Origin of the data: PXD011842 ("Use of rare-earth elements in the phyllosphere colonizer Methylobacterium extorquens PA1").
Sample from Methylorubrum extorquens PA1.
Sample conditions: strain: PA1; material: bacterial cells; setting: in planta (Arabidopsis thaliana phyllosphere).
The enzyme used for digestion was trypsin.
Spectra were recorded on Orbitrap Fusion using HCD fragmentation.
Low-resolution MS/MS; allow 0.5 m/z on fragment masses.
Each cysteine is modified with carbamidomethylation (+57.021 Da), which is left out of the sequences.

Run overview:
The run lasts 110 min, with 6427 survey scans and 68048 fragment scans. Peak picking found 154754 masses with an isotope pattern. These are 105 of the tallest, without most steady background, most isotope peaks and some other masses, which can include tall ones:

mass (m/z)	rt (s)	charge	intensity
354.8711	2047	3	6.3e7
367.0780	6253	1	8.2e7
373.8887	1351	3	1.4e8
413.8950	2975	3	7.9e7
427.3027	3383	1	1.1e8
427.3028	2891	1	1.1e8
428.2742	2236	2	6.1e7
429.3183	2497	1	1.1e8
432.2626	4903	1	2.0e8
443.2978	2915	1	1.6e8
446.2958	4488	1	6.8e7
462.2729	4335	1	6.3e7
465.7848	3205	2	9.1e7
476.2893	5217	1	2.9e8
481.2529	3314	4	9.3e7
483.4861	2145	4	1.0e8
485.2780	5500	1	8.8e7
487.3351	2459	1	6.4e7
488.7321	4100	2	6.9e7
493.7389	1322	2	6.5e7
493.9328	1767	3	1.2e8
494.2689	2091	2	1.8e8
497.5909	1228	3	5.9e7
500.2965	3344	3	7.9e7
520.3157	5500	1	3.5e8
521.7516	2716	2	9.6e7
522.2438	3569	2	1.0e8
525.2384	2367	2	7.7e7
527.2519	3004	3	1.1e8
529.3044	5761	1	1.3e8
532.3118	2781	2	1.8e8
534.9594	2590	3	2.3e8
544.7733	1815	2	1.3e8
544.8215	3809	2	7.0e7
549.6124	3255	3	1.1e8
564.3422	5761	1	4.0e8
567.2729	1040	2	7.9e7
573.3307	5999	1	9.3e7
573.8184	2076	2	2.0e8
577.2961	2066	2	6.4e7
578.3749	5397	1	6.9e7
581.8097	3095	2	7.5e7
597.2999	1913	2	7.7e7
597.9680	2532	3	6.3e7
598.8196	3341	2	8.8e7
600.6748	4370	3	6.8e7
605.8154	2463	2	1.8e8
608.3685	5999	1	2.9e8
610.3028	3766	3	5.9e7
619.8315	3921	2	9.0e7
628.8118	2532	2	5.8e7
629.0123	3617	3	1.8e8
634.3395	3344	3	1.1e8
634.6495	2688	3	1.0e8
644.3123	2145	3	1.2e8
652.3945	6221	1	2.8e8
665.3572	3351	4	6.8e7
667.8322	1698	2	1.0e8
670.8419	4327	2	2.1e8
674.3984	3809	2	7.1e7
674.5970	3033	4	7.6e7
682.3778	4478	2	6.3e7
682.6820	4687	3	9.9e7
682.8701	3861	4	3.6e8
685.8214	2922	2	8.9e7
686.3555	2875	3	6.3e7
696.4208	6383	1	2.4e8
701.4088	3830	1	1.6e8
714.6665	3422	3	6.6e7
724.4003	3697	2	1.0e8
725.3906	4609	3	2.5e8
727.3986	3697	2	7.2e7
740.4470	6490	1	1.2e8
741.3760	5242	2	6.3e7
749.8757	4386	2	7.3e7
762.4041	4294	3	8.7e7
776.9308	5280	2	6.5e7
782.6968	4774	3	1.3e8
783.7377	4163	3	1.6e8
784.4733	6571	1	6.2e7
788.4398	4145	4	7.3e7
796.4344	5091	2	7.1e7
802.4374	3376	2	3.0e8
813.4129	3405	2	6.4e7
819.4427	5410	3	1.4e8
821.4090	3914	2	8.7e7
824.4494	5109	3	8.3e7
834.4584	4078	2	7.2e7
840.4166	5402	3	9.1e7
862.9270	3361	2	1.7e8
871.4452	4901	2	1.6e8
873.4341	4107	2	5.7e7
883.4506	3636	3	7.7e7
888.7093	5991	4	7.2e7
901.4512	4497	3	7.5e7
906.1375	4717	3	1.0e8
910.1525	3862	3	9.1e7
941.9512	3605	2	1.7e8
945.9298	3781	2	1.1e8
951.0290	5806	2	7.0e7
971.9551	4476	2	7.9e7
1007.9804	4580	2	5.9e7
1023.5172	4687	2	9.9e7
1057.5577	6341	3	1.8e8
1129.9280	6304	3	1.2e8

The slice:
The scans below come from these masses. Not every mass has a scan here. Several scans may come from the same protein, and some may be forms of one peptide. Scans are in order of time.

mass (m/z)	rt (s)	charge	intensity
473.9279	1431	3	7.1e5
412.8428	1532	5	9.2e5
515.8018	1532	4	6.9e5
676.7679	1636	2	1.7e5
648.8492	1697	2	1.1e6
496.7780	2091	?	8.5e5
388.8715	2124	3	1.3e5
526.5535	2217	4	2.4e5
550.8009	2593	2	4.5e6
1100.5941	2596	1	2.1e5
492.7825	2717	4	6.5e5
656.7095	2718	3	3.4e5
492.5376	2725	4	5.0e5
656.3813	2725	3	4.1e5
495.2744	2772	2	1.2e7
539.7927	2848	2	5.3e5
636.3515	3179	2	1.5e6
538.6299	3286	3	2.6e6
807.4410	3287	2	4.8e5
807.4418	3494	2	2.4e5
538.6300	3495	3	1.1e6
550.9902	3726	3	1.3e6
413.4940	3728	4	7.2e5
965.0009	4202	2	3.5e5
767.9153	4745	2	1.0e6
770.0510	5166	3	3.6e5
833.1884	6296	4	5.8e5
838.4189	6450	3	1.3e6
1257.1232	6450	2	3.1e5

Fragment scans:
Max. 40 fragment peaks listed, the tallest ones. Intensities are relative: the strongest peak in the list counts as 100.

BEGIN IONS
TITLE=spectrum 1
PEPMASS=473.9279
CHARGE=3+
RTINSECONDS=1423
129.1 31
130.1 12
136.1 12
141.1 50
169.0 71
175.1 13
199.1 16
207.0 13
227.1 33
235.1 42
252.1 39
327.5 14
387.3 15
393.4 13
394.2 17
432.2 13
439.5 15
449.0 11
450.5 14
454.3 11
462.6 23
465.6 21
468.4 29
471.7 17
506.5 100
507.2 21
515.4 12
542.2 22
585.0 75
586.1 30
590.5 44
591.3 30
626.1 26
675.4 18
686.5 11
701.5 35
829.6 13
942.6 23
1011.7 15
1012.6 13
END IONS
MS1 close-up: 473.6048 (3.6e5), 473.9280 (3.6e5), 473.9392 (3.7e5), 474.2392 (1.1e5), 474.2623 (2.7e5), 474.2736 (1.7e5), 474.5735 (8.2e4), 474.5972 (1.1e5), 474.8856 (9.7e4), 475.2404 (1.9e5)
Assignments: 175.1 = y(1); 387.3 = y(3); 515.4 = y(4); 701.5 = y(6); 829.6 = y(7); 942.6 = y(8); 471.7 = y(8)^2+; 585.0 = y(10)^2+; 252.1 = b(2); 235.1 = b(2)-NH3
Best candidate: NHPELKDAQVIR [confident]
Protein: Cytoplasmic protein (BK022_14780, A0A1S1P308, Methylorubrum extorquens)

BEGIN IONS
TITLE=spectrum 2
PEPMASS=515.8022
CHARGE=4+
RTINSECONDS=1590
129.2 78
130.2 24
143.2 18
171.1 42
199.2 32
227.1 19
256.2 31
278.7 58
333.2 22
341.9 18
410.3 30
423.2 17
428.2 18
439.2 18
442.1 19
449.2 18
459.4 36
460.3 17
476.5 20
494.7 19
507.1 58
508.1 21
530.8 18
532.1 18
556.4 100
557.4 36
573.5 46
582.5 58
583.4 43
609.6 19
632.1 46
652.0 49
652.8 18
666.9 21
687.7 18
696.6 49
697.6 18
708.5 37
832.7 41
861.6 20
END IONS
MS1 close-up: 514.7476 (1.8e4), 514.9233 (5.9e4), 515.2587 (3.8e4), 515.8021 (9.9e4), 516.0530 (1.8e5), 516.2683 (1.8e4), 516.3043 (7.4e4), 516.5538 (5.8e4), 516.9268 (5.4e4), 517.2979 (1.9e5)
Assignments: 459.4 = y(4); 556.4 = y(5); 278.7 = y(5)^2+; 256.2 = b(2); 410.3 = b(4); 708.5 = b(7); 532.1 = b(10)^2+; 582.5 = b(11)^2+; 632.1 = b(12)^2+; 696.6 = b(13)^2+; 573.5 = b(11)-H2O^2+; 557.4 = y(5) M+1
Best candidate: VRPGAQVKPETVELPPSKK [confident]
Protein: RND efflux transporter, MFP subunit (TK0001_0802, A0A1P8QN76, Methylorubrum extorquens)

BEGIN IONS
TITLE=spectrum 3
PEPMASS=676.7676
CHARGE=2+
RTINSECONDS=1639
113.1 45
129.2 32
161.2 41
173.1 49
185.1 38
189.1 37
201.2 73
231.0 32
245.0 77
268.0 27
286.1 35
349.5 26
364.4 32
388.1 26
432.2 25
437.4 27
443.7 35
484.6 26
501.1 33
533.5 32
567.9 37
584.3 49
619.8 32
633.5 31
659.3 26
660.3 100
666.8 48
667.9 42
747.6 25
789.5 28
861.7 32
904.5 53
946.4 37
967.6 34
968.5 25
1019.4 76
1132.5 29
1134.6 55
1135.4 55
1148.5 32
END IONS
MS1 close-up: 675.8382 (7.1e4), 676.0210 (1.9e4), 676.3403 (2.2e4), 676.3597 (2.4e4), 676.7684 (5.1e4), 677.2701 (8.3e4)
Assignments: 189.1 = b(2); 432.2 = b(4); 660.3 = b(6); 789.5 = b(7); 904.5 = b(8); 1019.4 = b(9); 1134.6 = b(10); 567.9 = b(10)^2+; 161.2 = a(2)
Best candidate: GMSRIDEDDDEA [confident]
Protein: Cytoplasmic protein (BK022_14780, A0A1S1P308, Methylorubrum extorquens)

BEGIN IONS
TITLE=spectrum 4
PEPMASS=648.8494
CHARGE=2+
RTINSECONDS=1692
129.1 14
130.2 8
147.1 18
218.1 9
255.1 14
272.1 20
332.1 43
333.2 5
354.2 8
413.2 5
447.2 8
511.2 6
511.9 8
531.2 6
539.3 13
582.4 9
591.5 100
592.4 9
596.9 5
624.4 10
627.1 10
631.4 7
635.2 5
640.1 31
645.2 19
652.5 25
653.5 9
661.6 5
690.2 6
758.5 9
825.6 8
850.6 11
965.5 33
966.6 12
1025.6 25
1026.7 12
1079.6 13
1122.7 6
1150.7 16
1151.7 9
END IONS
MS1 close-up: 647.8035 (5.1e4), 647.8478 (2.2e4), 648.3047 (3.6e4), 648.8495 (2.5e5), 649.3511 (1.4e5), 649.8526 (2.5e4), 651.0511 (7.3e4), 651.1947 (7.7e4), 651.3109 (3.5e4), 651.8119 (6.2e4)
Assignments: 147.1 = y(1); 218.1 = y(2); 332.1 = y(4); 447.2 = y(5); 645.2 = y(7); 758.5 = y(8); 1025.6 = y(11); 591.5 = y(12)^2+; 272.1 = b(2); 539.3 = b(5); 652.5 = b(6); 850.6 = b(8); 965.5 = b(9); 511.9 = b(10)^2+; 1079.6 = b(11); 1150.7 = b(12); 129.1 = y(1)-H2O; 531.2 = y(6)-NH3; 582.4 = y(12)-H2O^2+; 255.1 = b(2)-NH3; 635.2 = b(6)-NH3; 511.2 = a(5); 624.4 = a(6); 1122.7 = a(12); 640.1 = precursor-H2O^2+; 653.5 = b(6) M+1; 966.6 = b(9) M+1; 1026.7 = y(11) M+1; 1151.7 = b(12) M+1
Best candidate: DRPAVLPTDGGAK [confident]
Protein: Cytoplasmic protein (BK022_14780, A0A1S1P308, Methylorubrum extorquens)

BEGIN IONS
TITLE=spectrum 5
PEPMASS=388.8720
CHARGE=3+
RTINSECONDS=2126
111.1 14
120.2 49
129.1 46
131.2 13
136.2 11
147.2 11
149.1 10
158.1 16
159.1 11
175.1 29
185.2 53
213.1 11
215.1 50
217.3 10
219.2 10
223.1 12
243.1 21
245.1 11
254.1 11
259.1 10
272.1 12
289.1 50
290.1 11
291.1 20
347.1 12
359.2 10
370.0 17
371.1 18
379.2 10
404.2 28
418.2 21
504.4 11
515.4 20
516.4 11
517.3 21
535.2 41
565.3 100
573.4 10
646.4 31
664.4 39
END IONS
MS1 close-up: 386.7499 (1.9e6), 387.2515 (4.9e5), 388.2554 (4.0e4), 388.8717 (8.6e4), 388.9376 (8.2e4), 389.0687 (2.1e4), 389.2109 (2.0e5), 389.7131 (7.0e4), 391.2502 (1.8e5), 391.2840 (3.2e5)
Assignments: 175.1 = y(1); 289.1 = y(2); 404.2 = y(3); 515.4 = b(5); 259.1 = a(3); 158.1 = a(2) or y(1)-NH3; 120.2 = imm. F
Best candidate: KGTLDFVDNR [probable]
Protein: RND efflux transporter, MFP subunit (TK0001_0802, A0A1P8QN76, Methylorubrum extorquens)

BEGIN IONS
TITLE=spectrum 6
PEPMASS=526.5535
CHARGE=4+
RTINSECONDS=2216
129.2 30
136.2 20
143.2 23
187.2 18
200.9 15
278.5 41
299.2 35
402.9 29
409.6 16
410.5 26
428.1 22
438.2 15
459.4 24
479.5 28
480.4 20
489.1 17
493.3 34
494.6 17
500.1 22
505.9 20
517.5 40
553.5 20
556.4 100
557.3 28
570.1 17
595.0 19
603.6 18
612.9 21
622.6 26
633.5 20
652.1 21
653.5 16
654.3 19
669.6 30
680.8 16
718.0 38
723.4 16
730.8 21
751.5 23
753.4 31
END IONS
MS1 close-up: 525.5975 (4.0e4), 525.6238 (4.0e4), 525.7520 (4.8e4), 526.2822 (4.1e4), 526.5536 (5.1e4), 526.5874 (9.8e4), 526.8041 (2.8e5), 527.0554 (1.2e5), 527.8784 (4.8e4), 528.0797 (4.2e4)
Compared with scan 2, the neutral mass is about 43.01 Da heavier. Shared peaks include that scan's y(4) and y(5). Shifted by that mass, divided by the ion's charge: scan 2's b(2) to 299.2, b(7) to 751.5, b(10)^2+ to 553.5, b(13)^2+ to 718.0.
Assignments: 459.4 = y(4); 556.4 = y(5); 669.6 = y(6); 500.1 = y(9)^2+; 612.9 = y(11)^2+; 143.2 = b(1); 299.2 = b(2); 751.5 = b(7); 489.1 = b(9)^2+; 553.5 = b(10)^2+; 718.0 = b(13)^2+; 129.2 = y(1)-H2O; 595.0 = b(11)-H2O^2+; 557.3 = y(5) M+1
Best candidate: (+43.01)-VRPGAQVKPETVELPPSKK [likely]
Protein: RND efflux transporter, MFP subunit (TK0001_0802, A0A1P8QN76, Methylorubrum extorquens), if the peptide is right

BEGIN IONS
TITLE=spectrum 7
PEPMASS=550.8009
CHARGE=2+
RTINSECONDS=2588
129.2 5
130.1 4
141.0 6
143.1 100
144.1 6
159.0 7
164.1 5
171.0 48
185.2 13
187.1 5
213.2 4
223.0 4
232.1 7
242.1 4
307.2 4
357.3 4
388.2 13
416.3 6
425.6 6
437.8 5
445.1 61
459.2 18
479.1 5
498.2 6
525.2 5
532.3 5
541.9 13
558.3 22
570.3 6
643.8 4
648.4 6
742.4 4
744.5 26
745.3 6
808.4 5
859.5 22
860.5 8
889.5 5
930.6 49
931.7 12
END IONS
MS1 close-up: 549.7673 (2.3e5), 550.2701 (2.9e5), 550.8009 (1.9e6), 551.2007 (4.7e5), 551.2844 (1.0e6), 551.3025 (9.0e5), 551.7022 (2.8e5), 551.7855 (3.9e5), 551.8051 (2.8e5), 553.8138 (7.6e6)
Assignments: 388.2 = y(4); 459.2 = y(5); 558.3 = y(6); 744.5 = y(8); 859.5 = y(9); 930.6 = y(10); 171.0 = b(2); 357.3 = b(4); 129.2 = y(1)-H2O; 525.2 = b(6)-H2O; 143.1 = a(2); 541.9 = precursor-H2O^2+; 745.3 = y(8) M+1; 860.5 = y(9) M+1; 931.7 = y(10) M+1
Best candidate: GIADGEVAAGIK [confident]
Protein: Cytoplasmic protein (BK022_14780, A0A1S1P308, Methylorubrum extorquens)

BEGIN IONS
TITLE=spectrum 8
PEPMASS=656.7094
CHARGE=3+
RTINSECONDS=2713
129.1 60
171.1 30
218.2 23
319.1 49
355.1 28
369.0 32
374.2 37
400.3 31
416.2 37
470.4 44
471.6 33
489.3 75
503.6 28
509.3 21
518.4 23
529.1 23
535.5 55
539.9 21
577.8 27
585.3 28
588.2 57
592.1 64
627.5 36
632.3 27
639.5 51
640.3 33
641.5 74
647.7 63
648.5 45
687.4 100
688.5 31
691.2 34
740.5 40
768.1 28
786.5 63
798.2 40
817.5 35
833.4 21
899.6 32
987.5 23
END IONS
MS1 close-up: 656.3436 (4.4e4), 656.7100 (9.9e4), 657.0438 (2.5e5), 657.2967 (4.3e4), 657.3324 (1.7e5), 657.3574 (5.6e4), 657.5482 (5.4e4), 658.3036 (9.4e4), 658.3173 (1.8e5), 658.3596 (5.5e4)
Assignments: 218.2 = y(2); 374.2 = y(4); 489.3 = y(5); 588.2 = y(6); 687.4 = y(7); 786.5 = y(8); 899.6 = y(9); 355.1 = b(3); 470.4 = b(4); 535.5 = b(10)^2+; 592.1 = b(11)^2+; 641.5 = b(12)^2+; 691.2 = b(13)^2+; 740.5 = b(14)^2+; 798.2 = b(15)^2+; 129.1 = y(1)-H2O; 509.3 = b(5)-H2O; 632.3 = b(12)-H2O^2+; 171.1 = a(2); 688.5 = y(7) M+1
Best candidate: VVRDGLKGDELVVVN(+0.98)GVAK [confident]
Protein: RND efflux transporter, MFP subunit (TK0001_0802, A0A1P8QN76, Methylorubrum extorquens)

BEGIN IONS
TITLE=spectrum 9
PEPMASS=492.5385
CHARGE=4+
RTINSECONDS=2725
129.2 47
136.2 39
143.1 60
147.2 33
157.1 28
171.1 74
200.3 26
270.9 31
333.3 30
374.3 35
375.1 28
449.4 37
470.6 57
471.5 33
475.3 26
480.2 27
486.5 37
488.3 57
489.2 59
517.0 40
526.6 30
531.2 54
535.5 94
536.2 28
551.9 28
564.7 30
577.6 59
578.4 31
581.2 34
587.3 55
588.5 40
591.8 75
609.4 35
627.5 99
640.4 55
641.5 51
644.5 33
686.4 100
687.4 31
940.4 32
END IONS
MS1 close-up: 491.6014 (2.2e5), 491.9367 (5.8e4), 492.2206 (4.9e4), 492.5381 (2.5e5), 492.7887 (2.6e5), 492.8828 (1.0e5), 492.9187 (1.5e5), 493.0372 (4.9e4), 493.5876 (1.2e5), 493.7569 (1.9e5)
Against scan 8, this peptide measures about 0.98 Da lighter. The peaks in common include scan 8's b(10)^2+, b(11)^2+ and y(4).
Assignments: 147.2 = y(1); 374.3 = y(4); 488.3 = y(5); 587.3 = y(6); 686.4 = y(7); 640.4 = b(6); 535.5 = b(10)^2+; 591.8 = b(11)^2+; 129.2 = y(1)-H2O; 200.3 = y(2)-H2O; 171.1 = a(2); 475.3 = y(14)-H2O^3+ or y(14)-NH3^3+; 687.4 = y(7) M+1
Best candidate: VVRDGLKGDELVVVNGVAK [confident]
Protein: RND efflux transporter, MFP subunit (TK0001_0802, A0A1P8QN76, Methylorubrum extorquens)

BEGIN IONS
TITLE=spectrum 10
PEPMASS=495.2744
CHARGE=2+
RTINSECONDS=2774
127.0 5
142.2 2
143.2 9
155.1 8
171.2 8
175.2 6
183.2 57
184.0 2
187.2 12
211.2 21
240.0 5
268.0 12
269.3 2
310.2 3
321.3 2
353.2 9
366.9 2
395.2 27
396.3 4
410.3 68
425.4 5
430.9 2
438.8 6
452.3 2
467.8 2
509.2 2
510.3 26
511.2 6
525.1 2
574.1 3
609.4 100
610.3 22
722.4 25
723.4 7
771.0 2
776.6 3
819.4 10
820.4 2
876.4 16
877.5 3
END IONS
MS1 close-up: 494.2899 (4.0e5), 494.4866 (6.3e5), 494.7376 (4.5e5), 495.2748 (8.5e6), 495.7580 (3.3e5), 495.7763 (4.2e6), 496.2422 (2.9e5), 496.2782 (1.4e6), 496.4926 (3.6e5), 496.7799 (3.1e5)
Assignments: 175.2 = y(1); 395.2 = y(3); 510.3 = y(4); 609.4 = y(5); 722.4 = y(6); 819.4 = y(7); 410.3 = y(7)^2+; 876.4 = y(8); 438.8 = y(8)^2+; 171.2 = b(2); 268.0 = b(3); 143.2 = a(2); 452.3 = a(5); 396.3 = y(3) M+1; 511.2 = y(4) M+1; 610.3 = y(5) M+1; 723.4 = y(6) M+1; 820.4 = y(7) M+1; 877.5 = y(8) M+1
Best candidate: LGPIVDGYR [confident]
Protein: RND efflux transporter, MFP subunit (TK0001_0802, A0A1P8QN76, Methylorubrum extorquens)

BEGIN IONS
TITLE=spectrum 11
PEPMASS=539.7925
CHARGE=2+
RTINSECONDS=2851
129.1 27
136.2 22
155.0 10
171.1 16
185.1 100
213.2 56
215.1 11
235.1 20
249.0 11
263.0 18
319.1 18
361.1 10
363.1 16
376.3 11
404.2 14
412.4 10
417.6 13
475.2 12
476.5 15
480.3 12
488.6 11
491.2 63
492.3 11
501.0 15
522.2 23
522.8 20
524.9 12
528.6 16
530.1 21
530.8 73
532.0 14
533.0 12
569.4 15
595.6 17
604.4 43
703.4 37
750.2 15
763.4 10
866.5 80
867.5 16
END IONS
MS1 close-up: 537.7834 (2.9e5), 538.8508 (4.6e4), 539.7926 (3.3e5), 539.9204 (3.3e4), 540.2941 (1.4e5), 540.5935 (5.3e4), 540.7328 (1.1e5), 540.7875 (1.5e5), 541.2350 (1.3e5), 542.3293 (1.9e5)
Assignments: 319.1 = y(3); 491.2 = y(5); 604.4 = y(6); 703.4 = y(7); 866.5 = y(8); 213.2 = b(2); 376.3 = b(3); 129.1 = y(1)-H2O; 185.1 = a(2); 530.8 = precursor-H2O^2+; 136.2 = imm. Y; 492.3 = y(5) M+1; 867.5 = y(8) M+1
Best candidate: IVYVLGDGDK [confident]
Protein: RND efflux transporter, MFP subunit (TK0001_0802, A0A1P8QN76, Methylorubrum extorquens)

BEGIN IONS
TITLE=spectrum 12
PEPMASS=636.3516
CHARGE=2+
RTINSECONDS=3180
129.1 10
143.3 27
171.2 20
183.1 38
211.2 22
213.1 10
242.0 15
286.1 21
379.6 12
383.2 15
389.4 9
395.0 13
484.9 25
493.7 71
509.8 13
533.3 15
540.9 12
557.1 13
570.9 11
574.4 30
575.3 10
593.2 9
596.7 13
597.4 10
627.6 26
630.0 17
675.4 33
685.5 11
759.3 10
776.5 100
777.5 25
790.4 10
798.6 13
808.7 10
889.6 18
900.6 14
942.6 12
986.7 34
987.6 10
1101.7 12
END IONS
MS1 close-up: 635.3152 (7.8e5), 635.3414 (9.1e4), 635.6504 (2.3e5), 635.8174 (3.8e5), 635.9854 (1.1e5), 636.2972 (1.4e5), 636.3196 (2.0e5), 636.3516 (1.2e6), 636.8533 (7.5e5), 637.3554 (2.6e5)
Assignments: 389.4 = y(3); 574.4 = y(5); 675.4 = y(6); 776.5 = y(7); 889.6 = y(8); 986.7 = y(9); 493.7 = y(9)^2+; 1101.7 = y(10); 171.2 = b(2); 286.1 = b(3); 383.2 = b(4); 597.4 = b(6); 484.9 = y(9)-H2O^2+; 143.3 = a(2); 627.6 = precursor-H2O^2+; 575.3 = y(5) M+1; 777.5 = y(7) M+1; 987.6 = y(9) M+1
Best candidate: GLDPITTGQLTR [confident]
Protein: Cytoplasmic protein (BK022_14780, A0A1S1P308, Methylorubrum extorquens)

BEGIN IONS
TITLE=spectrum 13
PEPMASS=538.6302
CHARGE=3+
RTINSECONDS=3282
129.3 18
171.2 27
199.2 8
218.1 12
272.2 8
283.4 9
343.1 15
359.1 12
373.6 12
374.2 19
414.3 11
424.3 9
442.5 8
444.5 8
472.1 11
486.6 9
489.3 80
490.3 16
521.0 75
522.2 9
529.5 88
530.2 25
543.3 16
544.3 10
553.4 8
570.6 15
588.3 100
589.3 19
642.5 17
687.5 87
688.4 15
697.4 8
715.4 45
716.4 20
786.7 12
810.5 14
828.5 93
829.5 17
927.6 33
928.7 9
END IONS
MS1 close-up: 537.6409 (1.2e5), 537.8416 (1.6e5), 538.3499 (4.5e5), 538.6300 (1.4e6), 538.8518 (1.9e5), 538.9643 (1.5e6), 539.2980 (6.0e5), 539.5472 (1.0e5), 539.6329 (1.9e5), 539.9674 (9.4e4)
Against scan 8, the neutral mass is about 354.24 Da lighter. The peaks in common include scan 8's y(2), y(4), y(5), y(6), y(7) and y(8).
Assignments: 218.1 = y(2); 374.2 = y(4); 489.3 = y(5); 588.3 = y(6); 687.5 = y(7); 786.7 = y(8); 414.3 = b(4); 715.4 = b(7); 828.5 = b(8); 927.6 = b(9); 697.4 = b(7)-H2O; 810.5 = b(8)-H2O; 490.3 = y(5) M+1; 589.3 = y(6) M+1; 688.4 = y(7) M+1; 716.4 = b(7) M+1; 829.5 = b(8) M+1; 928.7 = b(9) M+1
Best candidate: DGLKGDELVVVN(+0.98)GVAK [confident]
Protein: RND efflux transporter, MFP subunit (TK0001_0802, A0A1P8QN76, Methylorubrum extorquens)

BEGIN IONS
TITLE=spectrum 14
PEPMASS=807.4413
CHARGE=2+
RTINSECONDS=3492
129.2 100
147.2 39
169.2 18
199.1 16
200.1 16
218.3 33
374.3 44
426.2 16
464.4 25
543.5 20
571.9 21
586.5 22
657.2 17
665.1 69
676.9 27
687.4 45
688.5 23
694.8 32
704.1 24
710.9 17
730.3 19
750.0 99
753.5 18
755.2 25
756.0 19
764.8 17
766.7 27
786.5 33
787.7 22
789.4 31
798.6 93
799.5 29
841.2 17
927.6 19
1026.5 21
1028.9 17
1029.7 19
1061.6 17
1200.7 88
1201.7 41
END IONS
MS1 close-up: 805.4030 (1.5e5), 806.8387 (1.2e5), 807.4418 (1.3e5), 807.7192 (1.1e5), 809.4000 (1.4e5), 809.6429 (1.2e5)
The same neutral mass as scan 13, in a different charge state, but 3 min later. Recurring here: that scan's b(9), y(2), y(4), y(7) and y(8).
Assignments: 147.2 = y(1); 218.3 = y(2); 374.3 = y(4); 687.4 = y(7); 786.5 = y(8); 1200.7 = y(12); 665.1 = y(13)^2+; 750.0 = y(15)^2+; 586.5 = b(6); 927.6 = b(9); 464.4 = b(9)^2+; 1026.5 = b(10); 129.2 = y(1)-H2O; 798.6 = precursor-H2O^2+; 688.5 = y(7) M+1; 1201.7 = y(12) M+1
Best candidate: DGLKGDELVVVN(+0.98)GVAK [confident]
Protein: RND efflux transporter, MFP subunit (TK0001_0802, A0A1P8QN76, Methylorubrum extorquens)

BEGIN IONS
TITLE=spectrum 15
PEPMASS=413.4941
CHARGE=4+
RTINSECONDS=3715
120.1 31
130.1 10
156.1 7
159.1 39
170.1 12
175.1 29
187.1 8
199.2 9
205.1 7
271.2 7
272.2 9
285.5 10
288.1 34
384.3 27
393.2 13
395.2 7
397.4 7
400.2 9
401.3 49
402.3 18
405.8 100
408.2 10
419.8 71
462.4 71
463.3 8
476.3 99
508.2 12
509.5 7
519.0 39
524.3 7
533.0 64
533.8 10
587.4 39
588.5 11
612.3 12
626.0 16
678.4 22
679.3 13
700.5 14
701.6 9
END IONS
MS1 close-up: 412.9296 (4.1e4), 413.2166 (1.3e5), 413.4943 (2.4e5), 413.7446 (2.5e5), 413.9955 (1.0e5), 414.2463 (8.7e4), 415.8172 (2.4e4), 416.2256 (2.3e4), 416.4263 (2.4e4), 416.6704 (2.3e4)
Assignments: 175.1 = y(1); 288.1 = y(2); 401.3 = y(3); 587.4 = y(4); 700.5 = y(5); 400.2 = b(3); 419.8 = b(7)^2+; 476.3 = b(8)^2+; 533.0 = b(9)^2+; 626.0 = b(10)^2+; 271.2 = y(2)-NH3; 384.3 = b(6)^2+ or y(3)-NH3; 159.1 = imm. W; 402.3 = y(3) M+1; 588.5 = y(4) M+1
Best candidate: RQDRPNAILWLIR [confident]
Protein: Cytoplasmic protein (BK022_14780, A0A1S1P308, Methylorubrum extorquens)

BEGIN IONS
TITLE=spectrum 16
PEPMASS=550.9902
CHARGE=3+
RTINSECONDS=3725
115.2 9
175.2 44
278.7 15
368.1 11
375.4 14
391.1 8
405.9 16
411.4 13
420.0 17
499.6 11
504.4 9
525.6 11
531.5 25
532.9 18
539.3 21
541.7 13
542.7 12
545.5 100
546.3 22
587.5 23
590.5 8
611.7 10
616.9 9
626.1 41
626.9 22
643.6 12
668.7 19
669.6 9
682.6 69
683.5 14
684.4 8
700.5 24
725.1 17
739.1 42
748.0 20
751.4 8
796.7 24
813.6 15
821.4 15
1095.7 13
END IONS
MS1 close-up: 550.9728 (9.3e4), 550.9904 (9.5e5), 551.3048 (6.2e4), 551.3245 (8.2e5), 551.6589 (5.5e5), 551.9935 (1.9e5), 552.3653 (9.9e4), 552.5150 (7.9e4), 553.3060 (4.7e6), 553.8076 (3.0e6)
Same neutral mass as scan 15, in a different charge state and at about the same time. Shared peaks include scan 15's b(7)^2+, b(9)^2+, b(10)^2+, y(1), y(4) and y(5).
Assignments: 175.2 = y(1); 587.5 = y(4); 700.5 = y(5); 813.6 = y(6); 1095.7 = y(9); 748.0 = y(12)^2+; 278.7 = b(4)^2+; 420.0 = b(7)^2+; 532.9 = b(9)^2+; 626.1 = b(10)^2+; 682.6 = b(11)^2+; 739.1 = b(12)^2+; 539.3 = b(4)-NH3; 375.4 = b(6)-H2O^2+; 616.9 = b(10)-H2O^2+
Best candidate: RQDRPNAILWLIR [confident]
Protein: Cytoplasmic protein (BK022_14780, A0A1S1P308, Methylorubrum extorquens)

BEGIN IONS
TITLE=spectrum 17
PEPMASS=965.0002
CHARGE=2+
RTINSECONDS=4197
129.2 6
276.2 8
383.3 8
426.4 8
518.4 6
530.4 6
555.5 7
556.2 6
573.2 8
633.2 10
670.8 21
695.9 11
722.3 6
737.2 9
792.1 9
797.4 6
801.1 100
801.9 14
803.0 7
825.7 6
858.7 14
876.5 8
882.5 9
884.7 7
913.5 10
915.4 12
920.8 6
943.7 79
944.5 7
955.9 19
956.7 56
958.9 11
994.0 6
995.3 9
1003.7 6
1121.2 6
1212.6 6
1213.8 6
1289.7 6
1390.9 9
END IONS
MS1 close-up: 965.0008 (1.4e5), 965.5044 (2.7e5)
Assignments: 276.2 = y(2); 518.4 = y(4); 633.2 = y(5); 1003.7 = y(8); 1289.7 = y(11); 1390.9 = y(12); 695.9 = y(12)^2+; 801.1 = y(14)^2+; 858.7 = y(15)^2+; 915.4 = y(16)^2+; 426.4 = b(4); 129.2 = y(1)-H2O; 792.1 = y(14)-H2O^2+; 955.9 = precursor-H2O^2+
Best candidate: (+43.01)-GLDPITTGQLTRDEIEK [probable]
Protein: Cytoplasmic protein (BK022_14780, A0A1S1P308, Methylorubrum extorquens)

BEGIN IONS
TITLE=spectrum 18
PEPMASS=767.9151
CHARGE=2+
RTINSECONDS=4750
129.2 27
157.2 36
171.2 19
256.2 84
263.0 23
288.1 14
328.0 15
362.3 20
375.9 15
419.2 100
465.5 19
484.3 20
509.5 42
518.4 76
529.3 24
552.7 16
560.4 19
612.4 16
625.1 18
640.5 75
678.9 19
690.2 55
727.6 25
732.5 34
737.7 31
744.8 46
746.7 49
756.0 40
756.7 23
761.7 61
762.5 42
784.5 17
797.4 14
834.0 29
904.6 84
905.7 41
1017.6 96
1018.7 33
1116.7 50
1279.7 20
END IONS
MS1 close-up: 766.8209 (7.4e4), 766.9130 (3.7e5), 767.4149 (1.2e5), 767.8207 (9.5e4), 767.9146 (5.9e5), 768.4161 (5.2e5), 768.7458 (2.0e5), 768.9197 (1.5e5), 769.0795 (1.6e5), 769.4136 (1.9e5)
Assignments: 560.4 = y(5); 732.5 = y(7); 904.6 = y(9); 1017.6 = y(10); 509.5 = y(10)^2+; 1116.7 = y(11); 1279.7 = y(12); 640.5 = y(12)^2+; 690.2 = y(13)^2+; 157.2 = b(1); 256.2 = b(2); 419.2 = b(3); 518.4 = b(4); 129.2 = a(1); 905.7 = y(9) M+1; 1018.7 = y(10) M+1
Best candidate: (+43.01)-IVYVLGDGDKVSAR [probable]
Protein: RND efflux transporter, MFP subunit (TK0001_0802, A0A1P8QN76, Methylorubrum extorquens)

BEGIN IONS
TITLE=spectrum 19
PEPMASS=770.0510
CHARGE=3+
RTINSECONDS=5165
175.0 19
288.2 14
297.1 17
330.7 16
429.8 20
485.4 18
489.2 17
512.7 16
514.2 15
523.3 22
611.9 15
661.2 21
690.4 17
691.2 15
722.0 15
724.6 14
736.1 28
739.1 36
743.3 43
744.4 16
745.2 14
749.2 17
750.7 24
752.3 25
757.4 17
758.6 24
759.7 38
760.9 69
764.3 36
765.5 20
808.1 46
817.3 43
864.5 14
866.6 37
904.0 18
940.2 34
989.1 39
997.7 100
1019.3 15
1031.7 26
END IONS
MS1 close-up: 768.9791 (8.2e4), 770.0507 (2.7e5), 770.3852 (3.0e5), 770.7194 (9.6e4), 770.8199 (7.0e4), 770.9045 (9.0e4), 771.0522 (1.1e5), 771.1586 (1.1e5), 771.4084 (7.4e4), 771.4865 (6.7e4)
Assignments: 175.0 = y(1); 288.2 = y(2); 690.4 = y(6); 817.3 = y(14)^2+; 866.6 = y(15)^2+; 940.2 = y(16)^2+; 997.7 = y(17)^2+; 514.2 = y(4)-H2O; 297.1 = b(3)-H2O; 759.7 = y(13)^2+ or b(13)^2+; 764.3 = precursor-H2O^3+
Best candidate: (+43.01)-GTLDFVDNRVDNQTGTMLLR [unlikely]
Protein: RND efflux transporter, MFP subunit (TK0001_0802, A0A1P8QN76, Methylorubrum extorquens), if the peptide is right

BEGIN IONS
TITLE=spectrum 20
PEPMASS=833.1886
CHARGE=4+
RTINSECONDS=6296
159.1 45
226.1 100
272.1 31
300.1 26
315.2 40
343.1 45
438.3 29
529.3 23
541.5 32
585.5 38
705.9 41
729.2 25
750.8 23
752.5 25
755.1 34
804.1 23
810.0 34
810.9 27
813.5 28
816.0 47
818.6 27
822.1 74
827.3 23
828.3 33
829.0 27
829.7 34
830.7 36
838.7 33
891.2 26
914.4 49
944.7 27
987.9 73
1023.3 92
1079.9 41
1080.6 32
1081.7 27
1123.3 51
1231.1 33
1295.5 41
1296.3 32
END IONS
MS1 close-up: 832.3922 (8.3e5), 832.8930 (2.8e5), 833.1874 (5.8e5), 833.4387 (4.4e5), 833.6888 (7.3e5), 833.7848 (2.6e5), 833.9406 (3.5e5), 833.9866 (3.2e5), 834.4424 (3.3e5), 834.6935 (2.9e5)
Assignments: 585.5 = y(5); 729.2 = y(12)^2+; 914.4 = y(15)^2+; 987.9 = y(16)^2+; 1023.3 = y(17)^2+; 1079.9 = y(18)^2+; 1231.1 = y(21)^2+; 1295.5 = y(22)^2+; 343.1 = b(4); 529.3 = b(5); 752.5 = b(14)^2+; 226.1 = b(3)-H2O; 1123.3 = y(19)^2+ or y(9); 829.0 = precursor-H2O^4+; 159.1 = imm. W
Best candidate: ATAVWLVENTSLAFEQIADFCKLHPLEVK [probable]
Protein: Cytoplasmic protein (BK022_14780, A0A1S1P308, Methylorubrum extorquens)

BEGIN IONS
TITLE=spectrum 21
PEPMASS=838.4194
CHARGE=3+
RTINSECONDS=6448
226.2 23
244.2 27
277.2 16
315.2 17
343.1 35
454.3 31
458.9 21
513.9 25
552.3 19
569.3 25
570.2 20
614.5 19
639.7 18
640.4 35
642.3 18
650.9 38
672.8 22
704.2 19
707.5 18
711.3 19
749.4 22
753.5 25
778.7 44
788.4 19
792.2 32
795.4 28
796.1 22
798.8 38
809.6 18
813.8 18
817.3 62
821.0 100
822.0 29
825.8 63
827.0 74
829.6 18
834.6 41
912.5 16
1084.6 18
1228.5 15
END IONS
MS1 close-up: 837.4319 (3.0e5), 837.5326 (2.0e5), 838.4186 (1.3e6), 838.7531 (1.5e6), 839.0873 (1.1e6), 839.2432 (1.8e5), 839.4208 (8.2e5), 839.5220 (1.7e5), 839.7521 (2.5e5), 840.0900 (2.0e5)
Assignments: 454.3 = y(3); 569.3 = y(4); 640.4 = y(5); 753.5 = y(6); 1228.5 = y(10); 244.2 = b(3); 343.1 = b(4); 642.3 = b(6); 817.3 = b(15)^2+; 552.3 = y(4)-NH3; 226.2 = b(3)-H2O; 315.2 = a(4); 614.5 = a(6)
Best candidate: ATAVWLVENTSLAFEQIADFCK [probable]
Protein: Cytoplasmic protein (BK022_14780, A0A1S1P308, Methylorubrum extorquens)

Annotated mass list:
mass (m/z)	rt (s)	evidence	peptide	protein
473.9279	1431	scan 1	NHPELKDAQVIR	Cytoplasmic protein (A0A1S1P308)
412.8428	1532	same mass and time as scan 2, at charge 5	VRPGAQVKPETVELPPSKK	RND efflux transporter, MFP subunit (A0A1P8QN76)
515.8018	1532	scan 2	VRPGAQVKPETVELPPSKK	RND efflux transporter, MFP subunit (A0A1P8QN76)
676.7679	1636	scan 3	GMSRIDEDDDEA	Cytoplasmic protein (A0A1S1P308)
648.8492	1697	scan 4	DRPAVLPTDGGAK	Cytoplasmic protein (A0A1S1P308)
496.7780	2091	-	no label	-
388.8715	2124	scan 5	KGTLDFVDNR	RND efflux transporter, MFP subunit (A0A1P8QN76)
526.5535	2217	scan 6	(+43.01)-VRPGAQVKPETVELPPSKK (uncertain)	RND efflux transporter, MFP subunit (A0A1P8QN76), if the peptide is right
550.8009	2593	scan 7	GIADGEVAAGIK	Cytoplasmic protein (A0A1S1P308)
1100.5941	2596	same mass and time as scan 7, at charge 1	GIADGEVAAGIK	Cytoplasmic protein (A0A1S1P308)
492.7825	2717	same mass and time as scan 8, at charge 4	VVRDGLKGDELVVVN(+0.98)GVAK	RND efflux transporter, MFP subunit (A0A1P8QN76)
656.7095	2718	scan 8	VVRDGLKGDELVVVN(+0.98)GVAK	RND efflux transporter, MFP subunit (A0A1P8QN76)
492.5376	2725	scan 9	VVRDGLKGDELVVVNGVAK	RND efflux transporter, MFP subunit (A0A1P8QN76)
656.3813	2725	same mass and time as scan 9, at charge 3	VVRDGLKGDELVVVNGVAK	RND efflux transporter, MFP subunit (A0A1P8QN76)
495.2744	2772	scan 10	LGPIVDGYR	RND efflux transporter, MFP subunit (A0A1P8QN76)
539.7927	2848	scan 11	IVYVLGDGDK	RND efflux transporter, MFP subunit (A0A1P8QN76)
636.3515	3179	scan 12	GLDPITTGQLTR	Cytoplasmic protein (A0A1S1P308)
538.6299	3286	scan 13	DGLKGDELVVVN(+0.98)GVAK	RND efflux transporter, MFP subunit (A0A1P8QN76)
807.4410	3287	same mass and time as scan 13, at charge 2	DGLKGDELVVVN(+0.98)GVAK	RND efflux transporter, MFP subunit (A0A1P8QN76)
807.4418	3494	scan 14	DGLKGDELVVVN(+0.98)GVAK	RND efflux transporter, MFP subunit (A0A1P8QN76)
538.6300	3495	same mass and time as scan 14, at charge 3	DGLKGDELVVVN(+0.98)GVAK	RND efflux transporter, MFP subunit (A0A1P8QN76)
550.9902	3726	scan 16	RQDRPNAILWLIR	Cytoplasmic protein (A0A1S1P308)
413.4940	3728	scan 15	RQDRPNAILWLIR	Cytoplasmic protein (A0A1S1P308)
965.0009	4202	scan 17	(+43.01)-GLDPITTGQLTRDEIEK	Cytoplasmic protein (A0A1S1P308)
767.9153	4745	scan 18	(+43.01)-IVYVLGDGDKVSAR	RND efflux transporter, MFP subunit (A0A1P8QN76)
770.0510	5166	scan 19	(+43.01)-GTLDFVDNRVDNQTGTMLLR (only a guess)	RND efflux transporter, MFP subunit (A0A1P8QN76), if the peptide is right
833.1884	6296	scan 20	ATAVWLVENTSLAFEQIADFCKLHPLEVK	Cytoplasmic protein (A0A1S1P308)
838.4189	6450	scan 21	ATAVWLVENTSLAFEQIADFCK	Cytoplasmic protein (A0A1S1P308)
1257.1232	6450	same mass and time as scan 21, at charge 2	ATAVWLVENTSLAFEQIADFCK	Cytoplasmic protein (A0A1S1P308)

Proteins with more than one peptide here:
- Scans 1, 3, 4, 7, 12, 15, 16, 17, 20 and 21: 9 peptides of Cytoplasmic protein (BK022_14780, A0A1S1P308, Methylorubrum extorquens). These scans cover residues 10-67, 103-127, 176-188 and 221-232 of its 232 residues.
- Scans 2, 5, 8, 9, 10, 11, 13, 14 and 18: 7 peptides of RND efflux transporter, MFP subunit (TK0001_0802, A0A1P8QN76, Methylorubrum extorquens). These scans cover residues 254-263, 318-331 and 335-381 of its 381 residues. Scans 6 and 19 may belong here too.